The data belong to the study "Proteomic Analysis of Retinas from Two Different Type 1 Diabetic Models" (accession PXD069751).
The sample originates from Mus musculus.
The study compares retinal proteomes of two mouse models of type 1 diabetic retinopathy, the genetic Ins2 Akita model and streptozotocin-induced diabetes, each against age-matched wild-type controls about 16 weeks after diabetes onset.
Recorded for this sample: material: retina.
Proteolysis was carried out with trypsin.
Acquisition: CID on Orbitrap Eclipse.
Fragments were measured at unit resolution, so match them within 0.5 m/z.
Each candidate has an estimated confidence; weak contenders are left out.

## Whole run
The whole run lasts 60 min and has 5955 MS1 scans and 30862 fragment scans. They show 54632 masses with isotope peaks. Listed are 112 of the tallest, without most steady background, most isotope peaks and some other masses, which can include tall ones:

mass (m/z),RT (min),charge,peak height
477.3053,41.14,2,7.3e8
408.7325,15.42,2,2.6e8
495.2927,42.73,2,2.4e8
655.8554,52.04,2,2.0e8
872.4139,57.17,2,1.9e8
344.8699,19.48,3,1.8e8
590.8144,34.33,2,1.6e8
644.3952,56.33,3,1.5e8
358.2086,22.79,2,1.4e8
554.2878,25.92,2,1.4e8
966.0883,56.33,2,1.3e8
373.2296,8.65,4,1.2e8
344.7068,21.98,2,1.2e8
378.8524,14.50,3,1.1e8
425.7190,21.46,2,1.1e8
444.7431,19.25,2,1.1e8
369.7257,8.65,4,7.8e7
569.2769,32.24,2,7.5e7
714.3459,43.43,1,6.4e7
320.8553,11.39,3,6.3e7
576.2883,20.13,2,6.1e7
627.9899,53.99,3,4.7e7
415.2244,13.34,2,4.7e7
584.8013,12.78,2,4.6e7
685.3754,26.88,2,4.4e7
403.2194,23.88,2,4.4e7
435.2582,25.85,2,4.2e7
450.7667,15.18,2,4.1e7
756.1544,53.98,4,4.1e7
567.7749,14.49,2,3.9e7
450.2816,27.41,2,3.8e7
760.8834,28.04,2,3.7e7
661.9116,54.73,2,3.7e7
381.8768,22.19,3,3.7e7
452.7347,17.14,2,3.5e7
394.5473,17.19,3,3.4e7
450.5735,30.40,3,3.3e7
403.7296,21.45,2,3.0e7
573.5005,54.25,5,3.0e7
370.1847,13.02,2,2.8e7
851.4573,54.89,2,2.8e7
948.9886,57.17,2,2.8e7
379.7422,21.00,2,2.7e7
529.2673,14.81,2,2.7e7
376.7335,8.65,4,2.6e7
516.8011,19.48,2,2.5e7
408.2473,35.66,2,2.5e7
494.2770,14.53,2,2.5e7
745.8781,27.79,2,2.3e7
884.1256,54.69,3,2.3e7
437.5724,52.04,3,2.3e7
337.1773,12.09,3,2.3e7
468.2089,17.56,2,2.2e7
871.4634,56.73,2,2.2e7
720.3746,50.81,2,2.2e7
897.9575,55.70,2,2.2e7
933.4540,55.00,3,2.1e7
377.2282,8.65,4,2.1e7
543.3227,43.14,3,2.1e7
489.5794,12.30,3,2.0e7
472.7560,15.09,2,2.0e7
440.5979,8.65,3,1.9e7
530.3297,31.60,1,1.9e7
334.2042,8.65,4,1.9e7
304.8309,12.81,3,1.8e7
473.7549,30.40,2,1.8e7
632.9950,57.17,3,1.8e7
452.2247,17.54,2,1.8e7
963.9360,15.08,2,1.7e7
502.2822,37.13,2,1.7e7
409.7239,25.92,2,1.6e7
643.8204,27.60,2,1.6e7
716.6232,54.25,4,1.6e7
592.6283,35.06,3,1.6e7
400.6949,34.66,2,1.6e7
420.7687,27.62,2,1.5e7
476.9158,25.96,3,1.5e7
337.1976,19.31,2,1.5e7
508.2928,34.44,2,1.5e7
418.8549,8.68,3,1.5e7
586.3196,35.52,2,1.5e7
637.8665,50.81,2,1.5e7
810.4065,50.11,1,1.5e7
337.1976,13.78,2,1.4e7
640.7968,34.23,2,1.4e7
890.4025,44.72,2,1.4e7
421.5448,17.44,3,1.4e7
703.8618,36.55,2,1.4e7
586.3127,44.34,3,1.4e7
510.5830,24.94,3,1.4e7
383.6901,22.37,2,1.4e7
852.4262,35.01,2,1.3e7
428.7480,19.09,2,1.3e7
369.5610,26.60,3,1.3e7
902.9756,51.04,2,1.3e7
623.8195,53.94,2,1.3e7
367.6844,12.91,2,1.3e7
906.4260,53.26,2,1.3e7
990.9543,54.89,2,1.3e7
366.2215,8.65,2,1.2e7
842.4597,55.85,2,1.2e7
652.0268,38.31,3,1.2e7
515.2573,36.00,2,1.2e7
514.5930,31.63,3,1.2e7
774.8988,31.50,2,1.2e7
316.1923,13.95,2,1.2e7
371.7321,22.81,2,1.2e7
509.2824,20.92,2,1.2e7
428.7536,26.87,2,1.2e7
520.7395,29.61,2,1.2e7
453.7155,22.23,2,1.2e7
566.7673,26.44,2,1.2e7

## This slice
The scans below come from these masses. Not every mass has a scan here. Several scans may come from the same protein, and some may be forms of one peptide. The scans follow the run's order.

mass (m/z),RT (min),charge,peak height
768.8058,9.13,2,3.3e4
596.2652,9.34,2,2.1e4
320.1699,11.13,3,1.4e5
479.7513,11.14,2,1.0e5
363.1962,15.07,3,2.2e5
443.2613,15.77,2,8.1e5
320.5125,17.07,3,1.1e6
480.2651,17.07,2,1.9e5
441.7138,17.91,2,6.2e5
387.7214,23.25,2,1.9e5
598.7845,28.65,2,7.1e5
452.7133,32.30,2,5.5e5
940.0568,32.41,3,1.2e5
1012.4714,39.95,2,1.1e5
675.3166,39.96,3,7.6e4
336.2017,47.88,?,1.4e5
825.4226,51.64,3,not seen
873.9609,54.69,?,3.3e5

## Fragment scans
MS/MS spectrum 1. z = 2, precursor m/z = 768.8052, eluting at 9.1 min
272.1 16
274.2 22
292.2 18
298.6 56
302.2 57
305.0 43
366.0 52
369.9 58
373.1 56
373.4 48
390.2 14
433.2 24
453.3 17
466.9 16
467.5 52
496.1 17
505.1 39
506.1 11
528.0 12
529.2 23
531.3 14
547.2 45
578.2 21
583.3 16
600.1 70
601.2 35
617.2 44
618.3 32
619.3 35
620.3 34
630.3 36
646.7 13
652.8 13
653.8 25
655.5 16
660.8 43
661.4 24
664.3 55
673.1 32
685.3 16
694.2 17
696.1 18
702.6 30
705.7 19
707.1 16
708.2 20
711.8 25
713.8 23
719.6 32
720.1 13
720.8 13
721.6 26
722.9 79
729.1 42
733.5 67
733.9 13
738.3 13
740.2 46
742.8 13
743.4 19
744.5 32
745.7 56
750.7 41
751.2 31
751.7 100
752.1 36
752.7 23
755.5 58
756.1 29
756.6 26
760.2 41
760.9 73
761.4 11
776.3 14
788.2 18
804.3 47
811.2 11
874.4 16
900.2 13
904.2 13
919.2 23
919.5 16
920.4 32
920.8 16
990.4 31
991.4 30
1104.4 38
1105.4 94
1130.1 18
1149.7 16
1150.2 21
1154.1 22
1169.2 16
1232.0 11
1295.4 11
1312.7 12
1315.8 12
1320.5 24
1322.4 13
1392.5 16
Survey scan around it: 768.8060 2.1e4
Plausible peptides:
1. DTSENADGQNDENK: 99%
Peak annotations: 390.2 (y3); 505.1 (y4); 619.3 (y5); 804.3 (y7); 919.2 (y8); 990.4 (y9); 1104.4 (y10); 617.2 (y11²⁺); 1320.5 (y12); 660.8 (y12²⁺); 433.2 (b4); 547.2 (b5); 529.2 (b5-H2O); 600.1 (b6-H2O); 760.2 (precursor-H2O²⁺); 506.1 (y4 iso1); 601.2 (b6-H2O iso1)

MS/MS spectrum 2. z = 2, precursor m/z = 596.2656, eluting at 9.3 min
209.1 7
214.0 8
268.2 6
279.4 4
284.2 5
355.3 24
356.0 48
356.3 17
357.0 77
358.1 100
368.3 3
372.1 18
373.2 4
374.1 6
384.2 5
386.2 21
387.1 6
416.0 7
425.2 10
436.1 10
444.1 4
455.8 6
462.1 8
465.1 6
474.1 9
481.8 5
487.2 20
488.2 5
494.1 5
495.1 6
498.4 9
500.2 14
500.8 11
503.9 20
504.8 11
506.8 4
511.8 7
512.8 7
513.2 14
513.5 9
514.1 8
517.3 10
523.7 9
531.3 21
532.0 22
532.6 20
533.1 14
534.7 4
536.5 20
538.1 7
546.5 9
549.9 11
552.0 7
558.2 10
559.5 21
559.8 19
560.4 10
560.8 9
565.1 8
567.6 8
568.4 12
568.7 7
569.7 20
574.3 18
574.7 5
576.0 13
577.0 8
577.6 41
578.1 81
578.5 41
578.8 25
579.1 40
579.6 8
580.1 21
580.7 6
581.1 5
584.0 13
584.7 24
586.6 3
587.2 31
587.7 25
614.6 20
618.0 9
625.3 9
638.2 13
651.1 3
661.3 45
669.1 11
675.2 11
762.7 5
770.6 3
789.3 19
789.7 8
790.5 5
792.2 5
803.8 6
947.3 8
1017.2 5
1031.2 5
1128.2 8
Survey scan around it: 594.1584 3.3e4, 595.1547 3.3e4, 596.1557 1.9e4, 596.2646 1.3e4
Plausible peptides:
1. EDSAQSSTPNR: 99%
Peak annotations: 386.2 (y3); 487.2 (y4); 574.3 (y5); 661.3 (y6); 947.3 (y9); 532.0 (y10²⁺); 531.3 (b5); 368.3 (y3-H2O); 513.2 (b5-H2O); 789.3 (y7 or b8-NH3); 587.2 (precursor-H2O²⁺); 387.1 (y3 iso1); 488.2 (y4 iso1)

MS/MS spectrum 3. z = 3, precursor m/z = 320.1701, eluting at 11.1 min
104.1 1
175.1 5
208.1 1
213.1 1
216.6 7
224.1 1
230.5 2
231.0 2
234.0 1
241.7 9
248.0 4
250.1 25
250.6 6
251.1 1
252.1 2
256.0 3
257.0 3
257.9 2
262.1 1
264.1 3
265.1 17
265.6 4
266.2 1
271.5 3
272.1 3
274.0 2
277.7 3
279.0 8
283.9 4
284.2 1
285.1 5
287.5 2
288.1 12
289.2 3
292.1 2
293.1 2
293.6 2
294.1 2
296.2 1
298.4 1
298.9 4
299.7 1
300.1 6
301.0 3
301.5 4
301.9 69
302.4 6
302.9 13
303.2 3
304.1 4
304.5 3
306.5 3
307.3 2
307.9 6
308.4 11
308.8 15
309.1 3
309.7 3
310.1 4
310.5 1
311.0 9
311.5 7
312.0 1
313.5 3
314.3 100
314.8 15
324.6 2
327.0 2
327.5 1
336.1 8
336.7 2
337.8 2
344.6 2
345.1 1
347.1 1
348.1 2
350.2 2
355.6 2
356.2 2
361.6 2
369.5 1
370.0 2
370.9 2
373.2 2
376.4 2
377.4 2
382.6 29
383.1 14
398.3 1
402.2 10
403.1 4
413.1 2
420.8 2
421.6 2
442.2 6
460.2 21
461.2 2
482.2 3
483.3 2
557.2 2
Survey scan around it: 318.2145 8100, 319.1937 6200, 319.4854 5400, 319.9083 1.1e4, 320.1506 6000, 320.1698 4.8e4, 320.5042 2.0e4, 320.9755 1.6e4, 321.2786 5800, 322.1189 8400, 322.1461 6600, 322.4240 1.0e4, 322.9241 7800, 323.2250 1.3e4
Plausible peptides:
1. KEDSPNLR: 95%
Peak annotations: 175.1 (y1); 288.1 (y2); 402.2 (y3); 250.1 (y4²⁺); 373.2 (b3); 460.2 (b4); 279.0 (b5²⁺); 314.3 (precursor-H2O³⁺); 403.1 (y3 iso1); 461.2 (b4 iso1)

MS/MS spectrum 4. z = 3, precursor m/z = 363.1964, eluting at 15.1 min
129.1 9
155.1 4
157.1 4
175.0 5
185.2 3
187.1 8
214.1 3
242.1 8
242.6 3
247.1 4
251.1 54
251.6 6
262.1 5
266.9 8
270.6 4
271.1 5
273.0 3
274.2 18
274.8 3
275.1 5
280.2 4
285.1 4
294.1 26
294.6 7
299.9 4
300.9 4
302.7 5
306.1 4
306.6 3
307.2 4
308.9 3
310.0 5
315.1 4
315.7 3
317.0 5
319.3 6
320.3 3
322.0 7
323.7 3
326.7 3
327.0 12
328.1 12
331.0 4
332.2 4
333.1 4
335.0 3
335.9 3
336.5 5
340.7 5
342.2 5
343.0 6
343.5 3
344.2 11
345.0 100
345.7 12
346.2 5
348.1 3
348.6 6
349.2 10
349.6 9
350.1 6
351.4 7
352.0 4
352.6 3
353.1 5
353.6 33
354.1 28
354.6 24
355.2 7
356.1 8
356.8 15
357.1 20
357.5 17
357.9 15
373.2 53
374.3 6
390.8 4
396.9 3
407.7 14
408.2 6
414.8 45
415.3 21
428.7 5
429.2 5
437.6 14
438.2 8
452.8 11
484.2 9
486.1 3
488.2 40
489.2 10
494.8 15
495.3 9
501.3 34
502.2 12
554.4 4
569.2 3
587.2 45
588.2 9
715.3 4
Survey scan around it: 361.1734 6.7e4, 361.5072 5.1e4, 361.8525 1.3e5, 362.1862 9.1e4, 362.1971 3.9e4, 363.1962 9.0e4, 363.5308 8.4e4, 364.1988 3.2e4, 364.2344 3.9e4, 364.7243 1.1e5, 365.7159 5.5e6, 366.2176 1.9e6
Plausible peptides:
1. KDDEVQVVR: 80%
2. EDKTLQTPR: 15%
The evidence is split between these peptides.
Peak annotations (first sequence): 175.0 (y1); 274.2 (y2); 373.2 (y3); 501.3 (y4); 251.1 (y4²⁺); 488.2 (b4); 587.2 (b5); 294.1 (b5²⁺); 715.3 (b6); 407.7 (b7²⁺); 484.2 (y4-NH3); 349.2 (b6-H2O²⁺); 357.5 (precursor-H2O³⁺); 374.3 (y3 iso1); 489.2 (b4 iso1); 502.2 (y4 iso1); 588.2 (b5 iso1)

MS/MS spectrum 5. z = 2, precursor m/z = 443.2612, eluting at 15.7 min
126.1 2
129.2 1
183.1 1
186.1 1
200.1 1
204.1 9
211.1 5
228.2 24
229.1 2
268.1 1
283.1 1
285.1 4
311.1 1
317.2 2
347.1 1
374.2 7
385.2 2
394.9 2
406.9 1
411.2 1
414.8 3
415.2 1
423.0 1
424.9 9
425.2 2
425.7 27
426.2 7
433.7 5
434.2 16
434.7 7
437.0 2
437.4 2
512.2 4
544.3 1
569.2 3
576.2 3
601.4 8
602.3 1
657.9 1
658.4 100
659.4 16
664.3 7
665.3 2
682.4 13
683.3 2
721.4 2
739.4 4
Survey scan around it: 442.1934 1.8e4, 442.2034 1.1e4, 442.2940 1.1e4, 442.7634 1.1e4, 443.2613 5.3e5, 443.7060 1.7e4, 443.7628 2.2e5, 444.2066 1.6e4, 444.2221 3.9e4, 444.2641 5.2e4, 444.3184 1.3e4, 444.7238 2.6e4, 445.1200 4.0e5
Plausible peptides:
1. QVKPAASGK: 90%
Peak annotations: 204.1 (y2); 658.4 (y7); 228.2 (b2); 682.4 (b7); 739.4 (b8); 512.2 (y6-H2O); 211.1 (b2-NH3); 664.3 (b7-H2O); 425.2 (a4); 434.2 (precursor-H2O²⁺); 659.4 (y7 iso1); 683.3 (b7 iso1)

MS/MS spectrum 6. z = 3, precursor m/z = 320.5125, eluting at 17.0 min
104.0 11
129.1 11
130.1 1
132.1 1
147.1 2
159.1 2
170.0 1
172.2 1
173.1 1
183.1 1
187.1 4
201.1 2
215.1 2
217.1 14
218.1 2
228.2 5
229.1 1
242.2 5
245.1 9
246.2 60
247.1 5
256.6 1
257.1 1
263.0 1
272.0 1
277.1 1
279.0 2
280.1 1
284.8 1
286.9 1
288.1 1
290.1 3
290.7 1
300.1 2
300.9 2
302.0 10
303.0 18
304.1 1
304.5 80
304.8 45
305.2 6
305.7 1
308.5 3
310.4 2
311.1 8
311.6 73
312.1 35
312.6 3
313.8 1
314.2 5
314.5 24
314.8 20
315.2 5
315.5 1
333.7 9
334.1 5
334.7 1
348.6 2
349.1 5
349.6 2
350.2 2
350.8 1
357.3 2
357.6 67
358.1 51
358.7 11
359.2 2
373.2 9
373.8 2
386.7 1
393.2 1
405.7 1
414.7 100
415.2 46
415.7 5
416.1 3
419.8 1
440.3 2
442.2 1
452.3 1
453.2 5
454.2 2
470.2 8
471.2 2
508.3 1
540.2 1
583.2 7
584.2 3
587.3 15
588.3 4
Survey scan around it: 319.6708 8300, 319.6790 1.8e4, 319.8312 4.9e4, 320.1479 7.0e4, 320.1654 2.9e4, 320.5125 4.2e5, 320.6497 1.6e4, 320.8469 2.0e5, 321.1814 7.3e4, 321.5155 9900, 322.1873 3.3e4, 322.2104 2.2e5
Plausible peptides:
1. MIKPEDVK: 99%
Peak annotations: 246.2 (y2); 587.3 (y5); 414.7 (y7²⁺); 245.1 (b2); 373.2 (b3); 187.1 (b3²⁺); 470.2 (b4); 357.6 (b6²⁺); 129.1 (y1-H2O); 217.1 (a2); 314.5 (precursor-H2O³⁺); 104.0 (imm M); 471.2 (b4 iso1); 588.3 (y5 iso1)

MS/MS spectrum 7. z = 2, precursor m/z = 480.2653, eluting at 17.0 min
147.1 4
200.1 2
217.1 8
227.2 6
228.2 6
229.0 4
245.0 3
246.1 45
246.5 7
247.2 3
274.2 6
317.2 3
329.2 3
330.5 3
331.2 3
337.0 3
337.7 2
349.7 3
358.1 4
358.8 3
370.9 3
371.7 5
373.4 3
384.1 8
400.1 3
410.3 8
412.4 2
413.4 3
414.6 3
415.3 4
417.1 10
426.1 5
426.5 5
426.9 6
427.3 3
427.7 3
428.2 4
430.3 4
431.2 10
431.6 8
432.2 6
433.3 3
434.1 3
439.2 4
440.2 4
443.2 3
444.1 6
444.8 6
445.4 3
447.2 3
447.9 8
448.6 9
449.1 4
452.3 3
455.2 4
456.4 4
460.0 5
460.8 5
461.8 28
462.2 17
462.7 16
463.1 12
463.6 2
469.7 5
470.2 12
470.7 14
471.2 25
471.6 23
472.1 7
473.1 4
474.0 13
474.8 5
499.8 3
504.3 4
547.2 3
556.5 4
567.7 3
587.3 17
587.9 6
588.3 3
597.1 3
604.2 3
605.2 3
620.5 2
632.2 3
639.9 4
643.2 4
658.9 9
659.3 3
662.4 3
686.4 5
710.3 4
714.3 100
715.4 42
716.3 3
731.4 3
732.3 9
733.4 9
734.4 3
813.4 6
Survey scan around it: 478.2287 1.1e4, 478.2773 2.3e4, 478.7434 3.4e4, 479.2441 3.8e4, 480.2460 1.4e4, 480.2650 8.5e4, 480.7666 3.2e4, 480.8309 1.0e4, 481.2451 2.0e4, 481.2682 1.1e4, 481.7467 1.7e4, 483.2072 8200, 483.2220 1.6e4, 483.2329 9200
Same neutral mass as scan 6, in a different charge state and at about the same time. Shared peaks include scan 6's b2, b4, y2 and y5.
Plausible peptides:
1. MIKPEDVK: 95%
Peak annotations: 147.1 (y1); 246.1 (y2); 587.3 (y5); 715.4 (y6); 245.0 (b2); 470.2 (b4); 714.3 (b6); 813.4 (b7); 227.2 (b2-H2O); 452.3 (b4-H2O); 217.1 (a2); 471.2 (precursor-H2O²⁺); 716.3 (y6 iso1)

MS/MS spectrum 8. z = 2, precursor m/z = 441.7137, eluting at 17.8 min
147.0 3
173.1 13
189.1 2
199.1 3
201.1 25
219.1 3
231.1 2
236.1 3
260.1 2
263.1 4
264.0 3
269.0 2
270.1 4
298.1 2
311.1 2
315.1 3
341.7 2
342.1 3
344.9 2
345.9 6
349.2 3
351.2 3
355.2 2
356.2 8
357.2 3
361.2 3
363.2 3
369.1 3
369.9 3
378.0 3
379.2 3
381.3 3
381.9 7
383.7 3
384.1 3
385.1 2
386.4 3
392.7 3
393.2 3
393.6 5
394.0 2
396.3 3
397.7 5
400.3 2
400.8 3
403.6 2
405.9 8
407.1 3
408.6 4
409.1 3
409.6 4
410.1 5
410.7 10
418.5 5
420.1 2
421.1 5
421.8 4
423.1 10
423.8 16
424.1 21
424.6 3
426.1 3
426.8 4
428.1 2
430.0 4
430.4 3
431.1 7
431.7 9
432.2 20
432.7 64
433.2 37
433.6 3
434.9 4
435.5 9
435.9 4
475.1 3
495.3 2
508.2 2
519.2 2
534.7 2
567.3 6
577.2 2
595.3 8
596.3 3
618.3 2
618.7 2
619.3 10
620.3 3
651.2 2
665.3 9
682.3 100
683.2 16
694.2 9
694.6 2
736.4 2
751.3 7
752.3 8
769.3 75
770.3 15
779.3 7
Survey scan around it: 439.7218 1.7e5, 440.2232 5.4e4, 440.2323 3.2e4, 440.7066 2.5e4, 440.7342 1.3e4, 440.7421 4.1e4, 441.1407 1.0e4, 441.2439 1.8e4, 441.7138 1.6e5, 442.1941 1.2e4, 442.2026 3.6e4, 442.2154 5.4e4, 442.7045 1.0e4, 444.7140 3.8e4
Plausible peptides:
1. ISDSEGFK: 65%
Peak annotations: 147.0 (y1); 351.2 (y3); 567.3 (y5); 682.3 (y6); 769.3 (y7); 201.1 (b2); 736.4 (b7); 665.3 (y6-NH3); 173.1 (a2); 432.7 (precursor-H2O²⁺); 683.2 (y6 iso1); 770.3 (y7 iso1)

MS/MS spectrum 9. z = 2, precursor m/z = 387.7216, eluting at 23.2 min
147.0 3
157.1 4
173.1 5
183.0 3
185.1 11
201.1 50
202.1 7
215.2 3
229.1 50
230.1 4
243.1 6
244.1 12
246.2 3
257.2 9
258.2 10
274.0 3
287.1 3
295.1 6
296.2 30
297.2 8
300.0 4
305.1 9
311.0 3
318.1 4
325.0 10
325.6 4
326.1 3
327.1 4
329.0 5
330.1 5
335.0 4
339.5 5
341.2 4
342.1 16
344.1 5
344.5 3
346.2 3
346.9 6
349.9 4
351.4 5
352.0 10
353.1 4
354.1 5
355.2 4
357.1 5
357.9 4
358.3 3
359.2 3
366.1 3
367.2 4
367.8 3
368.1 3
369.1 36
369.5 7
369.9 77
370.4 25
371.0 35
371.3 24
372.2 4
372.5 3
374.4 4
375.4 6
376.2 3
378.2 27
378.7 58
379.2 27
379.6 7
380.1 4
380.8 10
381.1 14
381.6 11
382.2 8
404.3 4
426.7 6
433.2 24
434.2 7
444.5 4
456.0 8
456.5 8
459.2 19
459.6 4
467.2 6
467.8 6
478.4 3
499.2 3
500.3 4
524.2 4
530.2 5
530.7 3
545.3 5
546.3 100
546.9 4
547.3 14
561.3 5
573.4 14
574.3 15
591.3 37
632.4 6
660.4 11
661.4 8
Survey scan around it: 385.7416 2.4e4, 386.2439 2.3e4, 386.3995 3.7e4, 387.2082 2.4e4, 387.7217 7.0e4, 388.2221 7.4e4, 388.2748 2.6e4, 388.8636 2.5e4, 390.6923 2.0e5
Plausible peptides:
1. LSGLEQK: 75%
Peak annotations: 147.0 (y1); 404.3 (y3); 574.3 (y5); 201.1 (b2); 258.2 (b3); 257.2 (y2-H2O); 173.1 (a2); 378.7 (precursor-H2O²⁺)

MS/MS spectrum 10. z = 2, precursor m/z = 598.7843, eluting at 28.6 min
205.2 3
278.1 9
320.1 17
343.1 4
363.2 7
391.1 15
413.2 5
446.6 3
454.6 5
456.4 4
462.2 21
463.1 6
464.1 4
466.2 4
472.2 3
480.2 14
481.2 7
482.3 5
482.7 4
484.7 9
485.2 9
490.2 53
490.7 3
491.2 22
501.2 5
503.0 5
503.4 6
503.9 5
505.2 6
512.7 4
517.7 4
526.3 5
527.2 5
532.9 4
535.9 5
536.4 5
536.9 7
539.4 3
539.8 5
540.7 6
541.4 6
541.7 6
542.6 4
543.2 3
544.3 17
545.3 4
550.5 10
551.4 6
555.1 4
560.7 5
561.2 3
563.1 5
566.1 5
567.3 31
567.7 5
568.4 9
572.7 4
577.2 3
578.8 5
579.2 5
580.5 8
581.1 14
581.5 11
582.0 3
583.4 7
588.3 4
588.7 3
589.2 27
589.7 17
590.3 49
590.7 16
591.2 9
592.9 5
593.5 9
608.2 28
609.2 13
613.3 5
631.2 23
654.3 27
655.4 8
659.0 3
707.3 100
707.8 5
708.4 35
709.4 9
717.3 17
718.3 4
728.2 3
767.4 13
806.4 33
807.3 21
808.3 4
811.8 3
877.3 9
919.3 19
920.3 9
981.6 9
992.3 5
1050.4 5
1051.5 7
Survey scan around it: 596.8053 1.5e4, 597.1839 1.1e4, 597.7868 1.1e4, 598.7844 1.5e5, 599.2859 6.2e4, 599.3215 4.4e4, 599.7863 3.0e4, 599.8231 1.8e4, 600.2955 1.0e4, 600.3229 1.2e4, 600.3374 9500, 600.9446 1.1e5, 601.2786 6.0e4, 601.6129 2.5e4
Plausible peptides:
1. FGDAVVQSDMK: 99%
Peak annotations: 278.1 (y2); 480.2 (y4); 608.2 (y5); 707.3 (y6); 806.4 (y7); 877.3 (y8); 205.2 (b2); 320.1 (b3); 391.1 (b4); 490.2 (b5); 589.2 (b6); 717.3 (b7); 919.3 (b9); 1050.4 (b10); 472.2 (b5-H2O); 363.2 (a4); 561.2 (a6); 462.2 (a5 or y4-H2O); 589.7 (precursor-H2O²⁺); 609.2 (y5 iso1); 718.3 (b7 iso1); 807.3 (y7 iso1); 920.3 (b9 iso1)

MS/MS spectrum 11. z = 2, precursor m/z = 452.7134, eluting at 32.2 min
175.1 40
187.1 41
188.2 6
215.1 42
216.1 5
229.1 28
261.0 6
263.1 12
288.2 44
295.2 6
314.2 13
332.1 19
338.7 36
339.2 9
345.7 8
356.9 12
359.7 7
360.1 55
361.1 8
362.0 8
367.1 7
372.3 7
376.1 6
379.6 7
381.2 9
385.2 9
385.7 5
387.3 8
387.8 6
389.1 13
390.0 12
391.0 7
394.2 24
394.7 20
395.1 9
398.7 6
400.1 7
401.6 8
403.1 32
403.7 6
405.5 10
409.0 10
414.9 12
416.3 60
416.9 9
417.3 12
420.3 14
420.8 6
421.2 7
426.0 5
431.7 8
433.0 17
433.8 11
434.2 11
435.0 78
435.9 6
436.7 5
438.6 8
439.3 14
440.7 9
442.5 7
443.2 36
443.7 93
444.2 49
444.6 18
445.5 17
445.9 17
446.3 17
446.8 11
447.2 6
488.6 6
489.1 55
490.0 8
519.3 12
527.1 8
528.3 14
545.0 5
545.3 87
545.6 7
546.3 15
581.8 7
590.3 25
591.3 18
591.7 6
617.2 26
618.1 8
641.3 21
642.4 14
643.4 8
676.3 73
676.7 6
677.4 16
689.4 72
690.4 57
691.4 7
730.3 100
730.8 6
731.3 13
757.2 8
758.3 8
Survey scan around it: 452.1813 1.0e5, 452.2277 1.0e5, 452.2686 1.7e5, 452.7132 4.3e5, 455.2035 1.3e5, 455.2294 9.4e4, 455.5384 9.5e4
Plausible peptides:
1. (+42.01)-GEMEQLR: 99%
Peak annotations: 175.1 (y1); 288.2 (y2); 416.3 (y3); 545.3 (y4); 676.3 (y5); 338.7 (y5²⁺); 403.1 (y6²⁺); 229.1 (b2); 360.1 (b3); 489.1 (b4); 617.2 (b5); 730.3 (b6); 528.3 (y4-NH3); 332.1 (a3); 443.7 (precursor-H2O²⁺); 361.1 (b3 iso1); 490.0 (b4 iso1); 618.1 (b5 iso1)

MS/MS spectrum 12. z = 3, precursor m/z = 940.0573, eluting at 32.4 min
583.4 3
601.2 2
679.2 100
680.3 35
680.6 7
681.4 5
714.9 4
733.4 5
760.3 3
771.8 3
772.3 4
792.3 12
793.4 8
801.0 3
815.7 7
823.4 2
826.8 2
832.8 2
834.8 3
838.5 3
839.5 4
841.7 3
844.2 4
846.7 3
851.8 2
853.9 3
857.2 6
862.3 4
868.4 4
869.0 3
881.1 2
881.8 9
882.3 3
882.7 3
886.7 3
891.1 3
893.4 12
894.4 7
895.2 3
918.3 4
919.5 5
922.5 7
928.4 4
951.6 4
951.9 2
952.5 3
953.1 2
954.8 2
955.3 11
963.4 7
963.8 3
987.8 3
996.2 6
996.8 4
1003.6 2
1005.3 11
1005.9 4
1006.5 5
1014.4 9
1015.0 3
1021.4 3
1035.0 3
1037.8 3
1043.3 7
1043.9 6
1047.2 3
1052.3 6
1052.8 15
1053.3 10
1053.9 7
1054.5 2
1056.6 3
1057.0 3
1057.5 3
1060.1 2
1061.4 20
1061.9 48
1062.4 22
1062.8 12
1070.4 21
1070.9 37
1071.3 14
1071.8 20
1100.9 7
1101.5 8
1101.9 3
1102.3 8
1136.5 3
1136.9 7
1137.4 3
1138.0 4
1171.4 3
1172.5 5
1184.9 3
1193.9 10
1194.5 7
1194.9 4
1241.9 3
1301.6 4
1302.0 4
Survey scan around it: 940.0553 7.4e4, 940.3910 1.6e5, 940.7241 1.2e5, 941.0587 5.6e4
Plausible peptides:
1. DTSENADGQNDENKEDYTIPDEYR: 99%
Peak annotations: 679.2 (y5); 792.3 (y6); 893.4 (y7); 1171.4 (y9); 1193.9 (y20²⁺); 918.3 (b9); 881.8 (b16²⁺); 1070.9 (b19²⁺); 1061.4 (b19-H2O²⁺); 1005.3 (b18-NH3²⁺ or b18-H2O²⁺); 1014.4 (b10-H2O or b18²⁺); 680.3 (y5 iso1); 894.4 (y7 iso1)

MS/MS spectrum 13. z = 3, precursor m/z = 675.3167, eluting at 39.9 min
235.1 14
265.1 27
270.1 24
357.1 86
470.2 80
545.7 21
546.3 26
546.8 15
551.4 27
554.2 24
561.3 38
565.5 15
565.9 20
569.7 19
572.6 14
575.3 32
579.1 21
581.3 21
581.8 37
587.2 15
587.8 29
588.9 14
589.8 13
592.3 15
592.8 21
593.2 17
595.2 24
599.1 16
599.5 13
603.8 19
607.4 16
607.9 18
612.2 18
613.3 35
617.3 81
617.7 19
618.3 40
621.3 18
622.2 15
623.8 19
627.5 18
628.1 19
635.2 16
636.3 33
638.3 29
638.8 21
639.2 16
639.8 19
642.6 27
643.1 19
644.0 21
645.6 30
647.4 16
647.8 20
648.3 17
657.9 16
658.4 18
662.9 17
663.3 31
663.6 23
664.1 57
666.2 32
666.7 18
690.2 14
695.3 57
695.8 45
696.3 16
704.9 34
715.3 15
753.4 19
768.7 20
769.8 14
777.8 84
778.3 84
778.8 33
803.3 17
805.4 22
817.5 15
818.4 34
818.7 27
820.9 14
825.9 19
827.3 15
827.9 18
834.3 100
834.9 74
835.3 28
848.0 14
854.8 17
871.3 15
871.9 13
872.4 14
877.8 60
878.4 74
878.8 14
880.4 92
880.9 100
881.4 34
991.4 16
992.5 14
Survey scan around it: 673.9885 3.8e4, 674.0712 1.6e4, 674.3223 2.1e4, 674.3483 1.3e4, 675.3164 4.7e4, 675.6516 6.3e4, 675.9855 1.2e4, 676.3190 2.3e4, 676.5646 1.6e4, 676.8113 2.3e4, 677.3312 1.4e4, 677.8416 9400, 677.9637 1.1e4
Plausible peptides:
1. YTPSGQSGAAASESLFISNH: 99%
Peak annotations: 270.1 (y2); 357.1 (y3); 470.2 (y4); 617.3 (y5); 817.5 (y7); 623.8 (y12²⁺); 695.8 (y14²⁺); 880.9 (y18²⁺); 265.1 (b2); 778.3 (b8); 991.4 (b11); 647.8 (b14²⁺); 777.8 (b16²⁺); 834.3 (b17²⁺); 878.4 (b18²⁺)

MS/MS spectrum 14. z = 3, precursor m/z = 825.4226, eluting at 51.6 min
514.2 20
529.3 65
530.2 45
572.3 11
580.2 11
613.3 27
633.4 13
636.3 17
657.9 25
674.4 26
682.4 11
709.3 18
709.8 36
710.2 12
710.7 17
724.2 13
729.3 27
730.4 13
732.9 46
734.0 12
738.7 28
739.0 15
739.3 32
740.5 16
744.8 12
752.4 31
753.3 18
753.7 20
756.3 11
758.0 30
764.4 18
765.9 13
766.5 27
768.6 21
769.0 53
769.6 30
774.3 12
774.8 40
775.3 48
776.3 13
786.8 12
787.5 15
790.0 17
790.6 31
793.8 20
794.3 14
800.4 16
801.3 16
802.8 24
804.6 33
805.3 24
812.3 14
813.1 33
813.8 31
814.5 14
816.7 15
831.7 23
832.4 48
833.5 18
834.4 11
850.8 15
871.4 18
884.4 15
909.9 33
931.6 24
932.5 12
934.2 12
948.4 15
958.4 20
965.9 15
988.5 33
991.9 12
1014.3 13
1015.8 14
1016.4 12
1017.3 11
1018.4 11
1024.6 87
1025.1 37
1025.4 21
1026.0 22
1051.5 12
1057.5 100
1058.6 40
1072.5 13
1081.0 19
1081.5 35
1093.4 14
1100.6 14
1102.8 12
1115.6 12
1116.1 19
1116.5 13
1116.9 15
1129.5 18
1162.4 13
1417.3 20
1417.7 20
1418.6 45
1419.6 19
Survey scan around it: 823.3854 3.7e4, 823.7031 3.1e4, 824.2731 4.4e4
Plausible peptides:
1. VCSPIISGLYQGAGAPGAGGFGAQAPK: 90%
Peak annotations: 514.2 (y5); 775.3 (y8); 832.4 (y9); 1057.5 (y12); 529.3 (y12²⁺); 802.8 (y18²⁺); 931.6 (y21²⁺); 988.5 (y22²⁺); 613.3 (b6); 1417.7 (b15); 709.8 (b15²⁺); 758.0 (b16²⁺); 1116.1 (b25²⁺); 813.1 (b18-H2O²⁺); 776.3 (y8 iso1); 833.5 (y9 iso1); 1058.6 (y12 iso1)

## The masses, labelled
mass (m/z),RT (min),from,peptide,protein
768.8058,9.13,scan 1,DTSENADGQNDENK,Matr3
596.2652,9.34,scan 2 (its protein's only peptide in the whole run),EDSAQSSTPNR,Camsap2 (rests on one peptide)
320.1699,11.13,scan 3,KEDSPNLR,Gsto1
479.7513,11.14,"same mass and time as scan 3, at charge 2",KEDSPNLR,Gsto1
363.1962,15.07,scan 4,KDDEVQVVR (uncertain),"Rpl26, if the peptide is right"
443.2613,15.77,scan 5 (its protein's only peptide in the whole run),QVKPAASGK,Rpap1 (rests on one peptide)
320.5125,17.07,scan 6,MIKPEDVK,Rcvrn
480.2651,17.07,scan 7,MIKPEDVK,Rcvrn
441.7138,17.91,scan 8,ISDSEGFK (uncertain),"Sfpq, if the peptide is right"
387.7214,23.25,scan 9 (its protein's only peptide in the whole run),LSGLEQK (uncertain),"Kmt2d, if the peptide is right (rests on one peptide)"
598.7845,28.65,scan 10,FGDAVVQSDMK,Hspa1a (or a close relative)
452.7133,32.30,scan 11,(+42.01)-GEMEQLR,Gnb3
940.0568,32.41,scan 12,DTSENADGQNDENKEDYTIPDEYR,Matr3
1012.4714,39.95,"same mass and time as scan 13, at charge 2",YTPSGQSGAAASESLFISNH,Aldoa
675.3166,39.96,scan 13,YTPSGQSGAAASESLFISNH,Aldoa
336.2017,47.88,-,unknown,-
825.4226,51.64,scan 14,VCSPIISGLYQGAGAPGAGGFGAQAPK,Hspa1a
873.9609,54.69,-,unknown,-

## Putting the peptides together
- Scans 1 and 12: 2 peptides of Matrin-3 (Matr3, Q8K310). These scans cover residues 756-779 of its 846 residues.
- Scans 10 and 14: 2 peptides of Heat shock 70 kDa protein 1A (Hspa1a, Q61696). These scans cover residues 78-88 and 602-628 of its 641 residues. 1 of the peptides could also come from a close relative.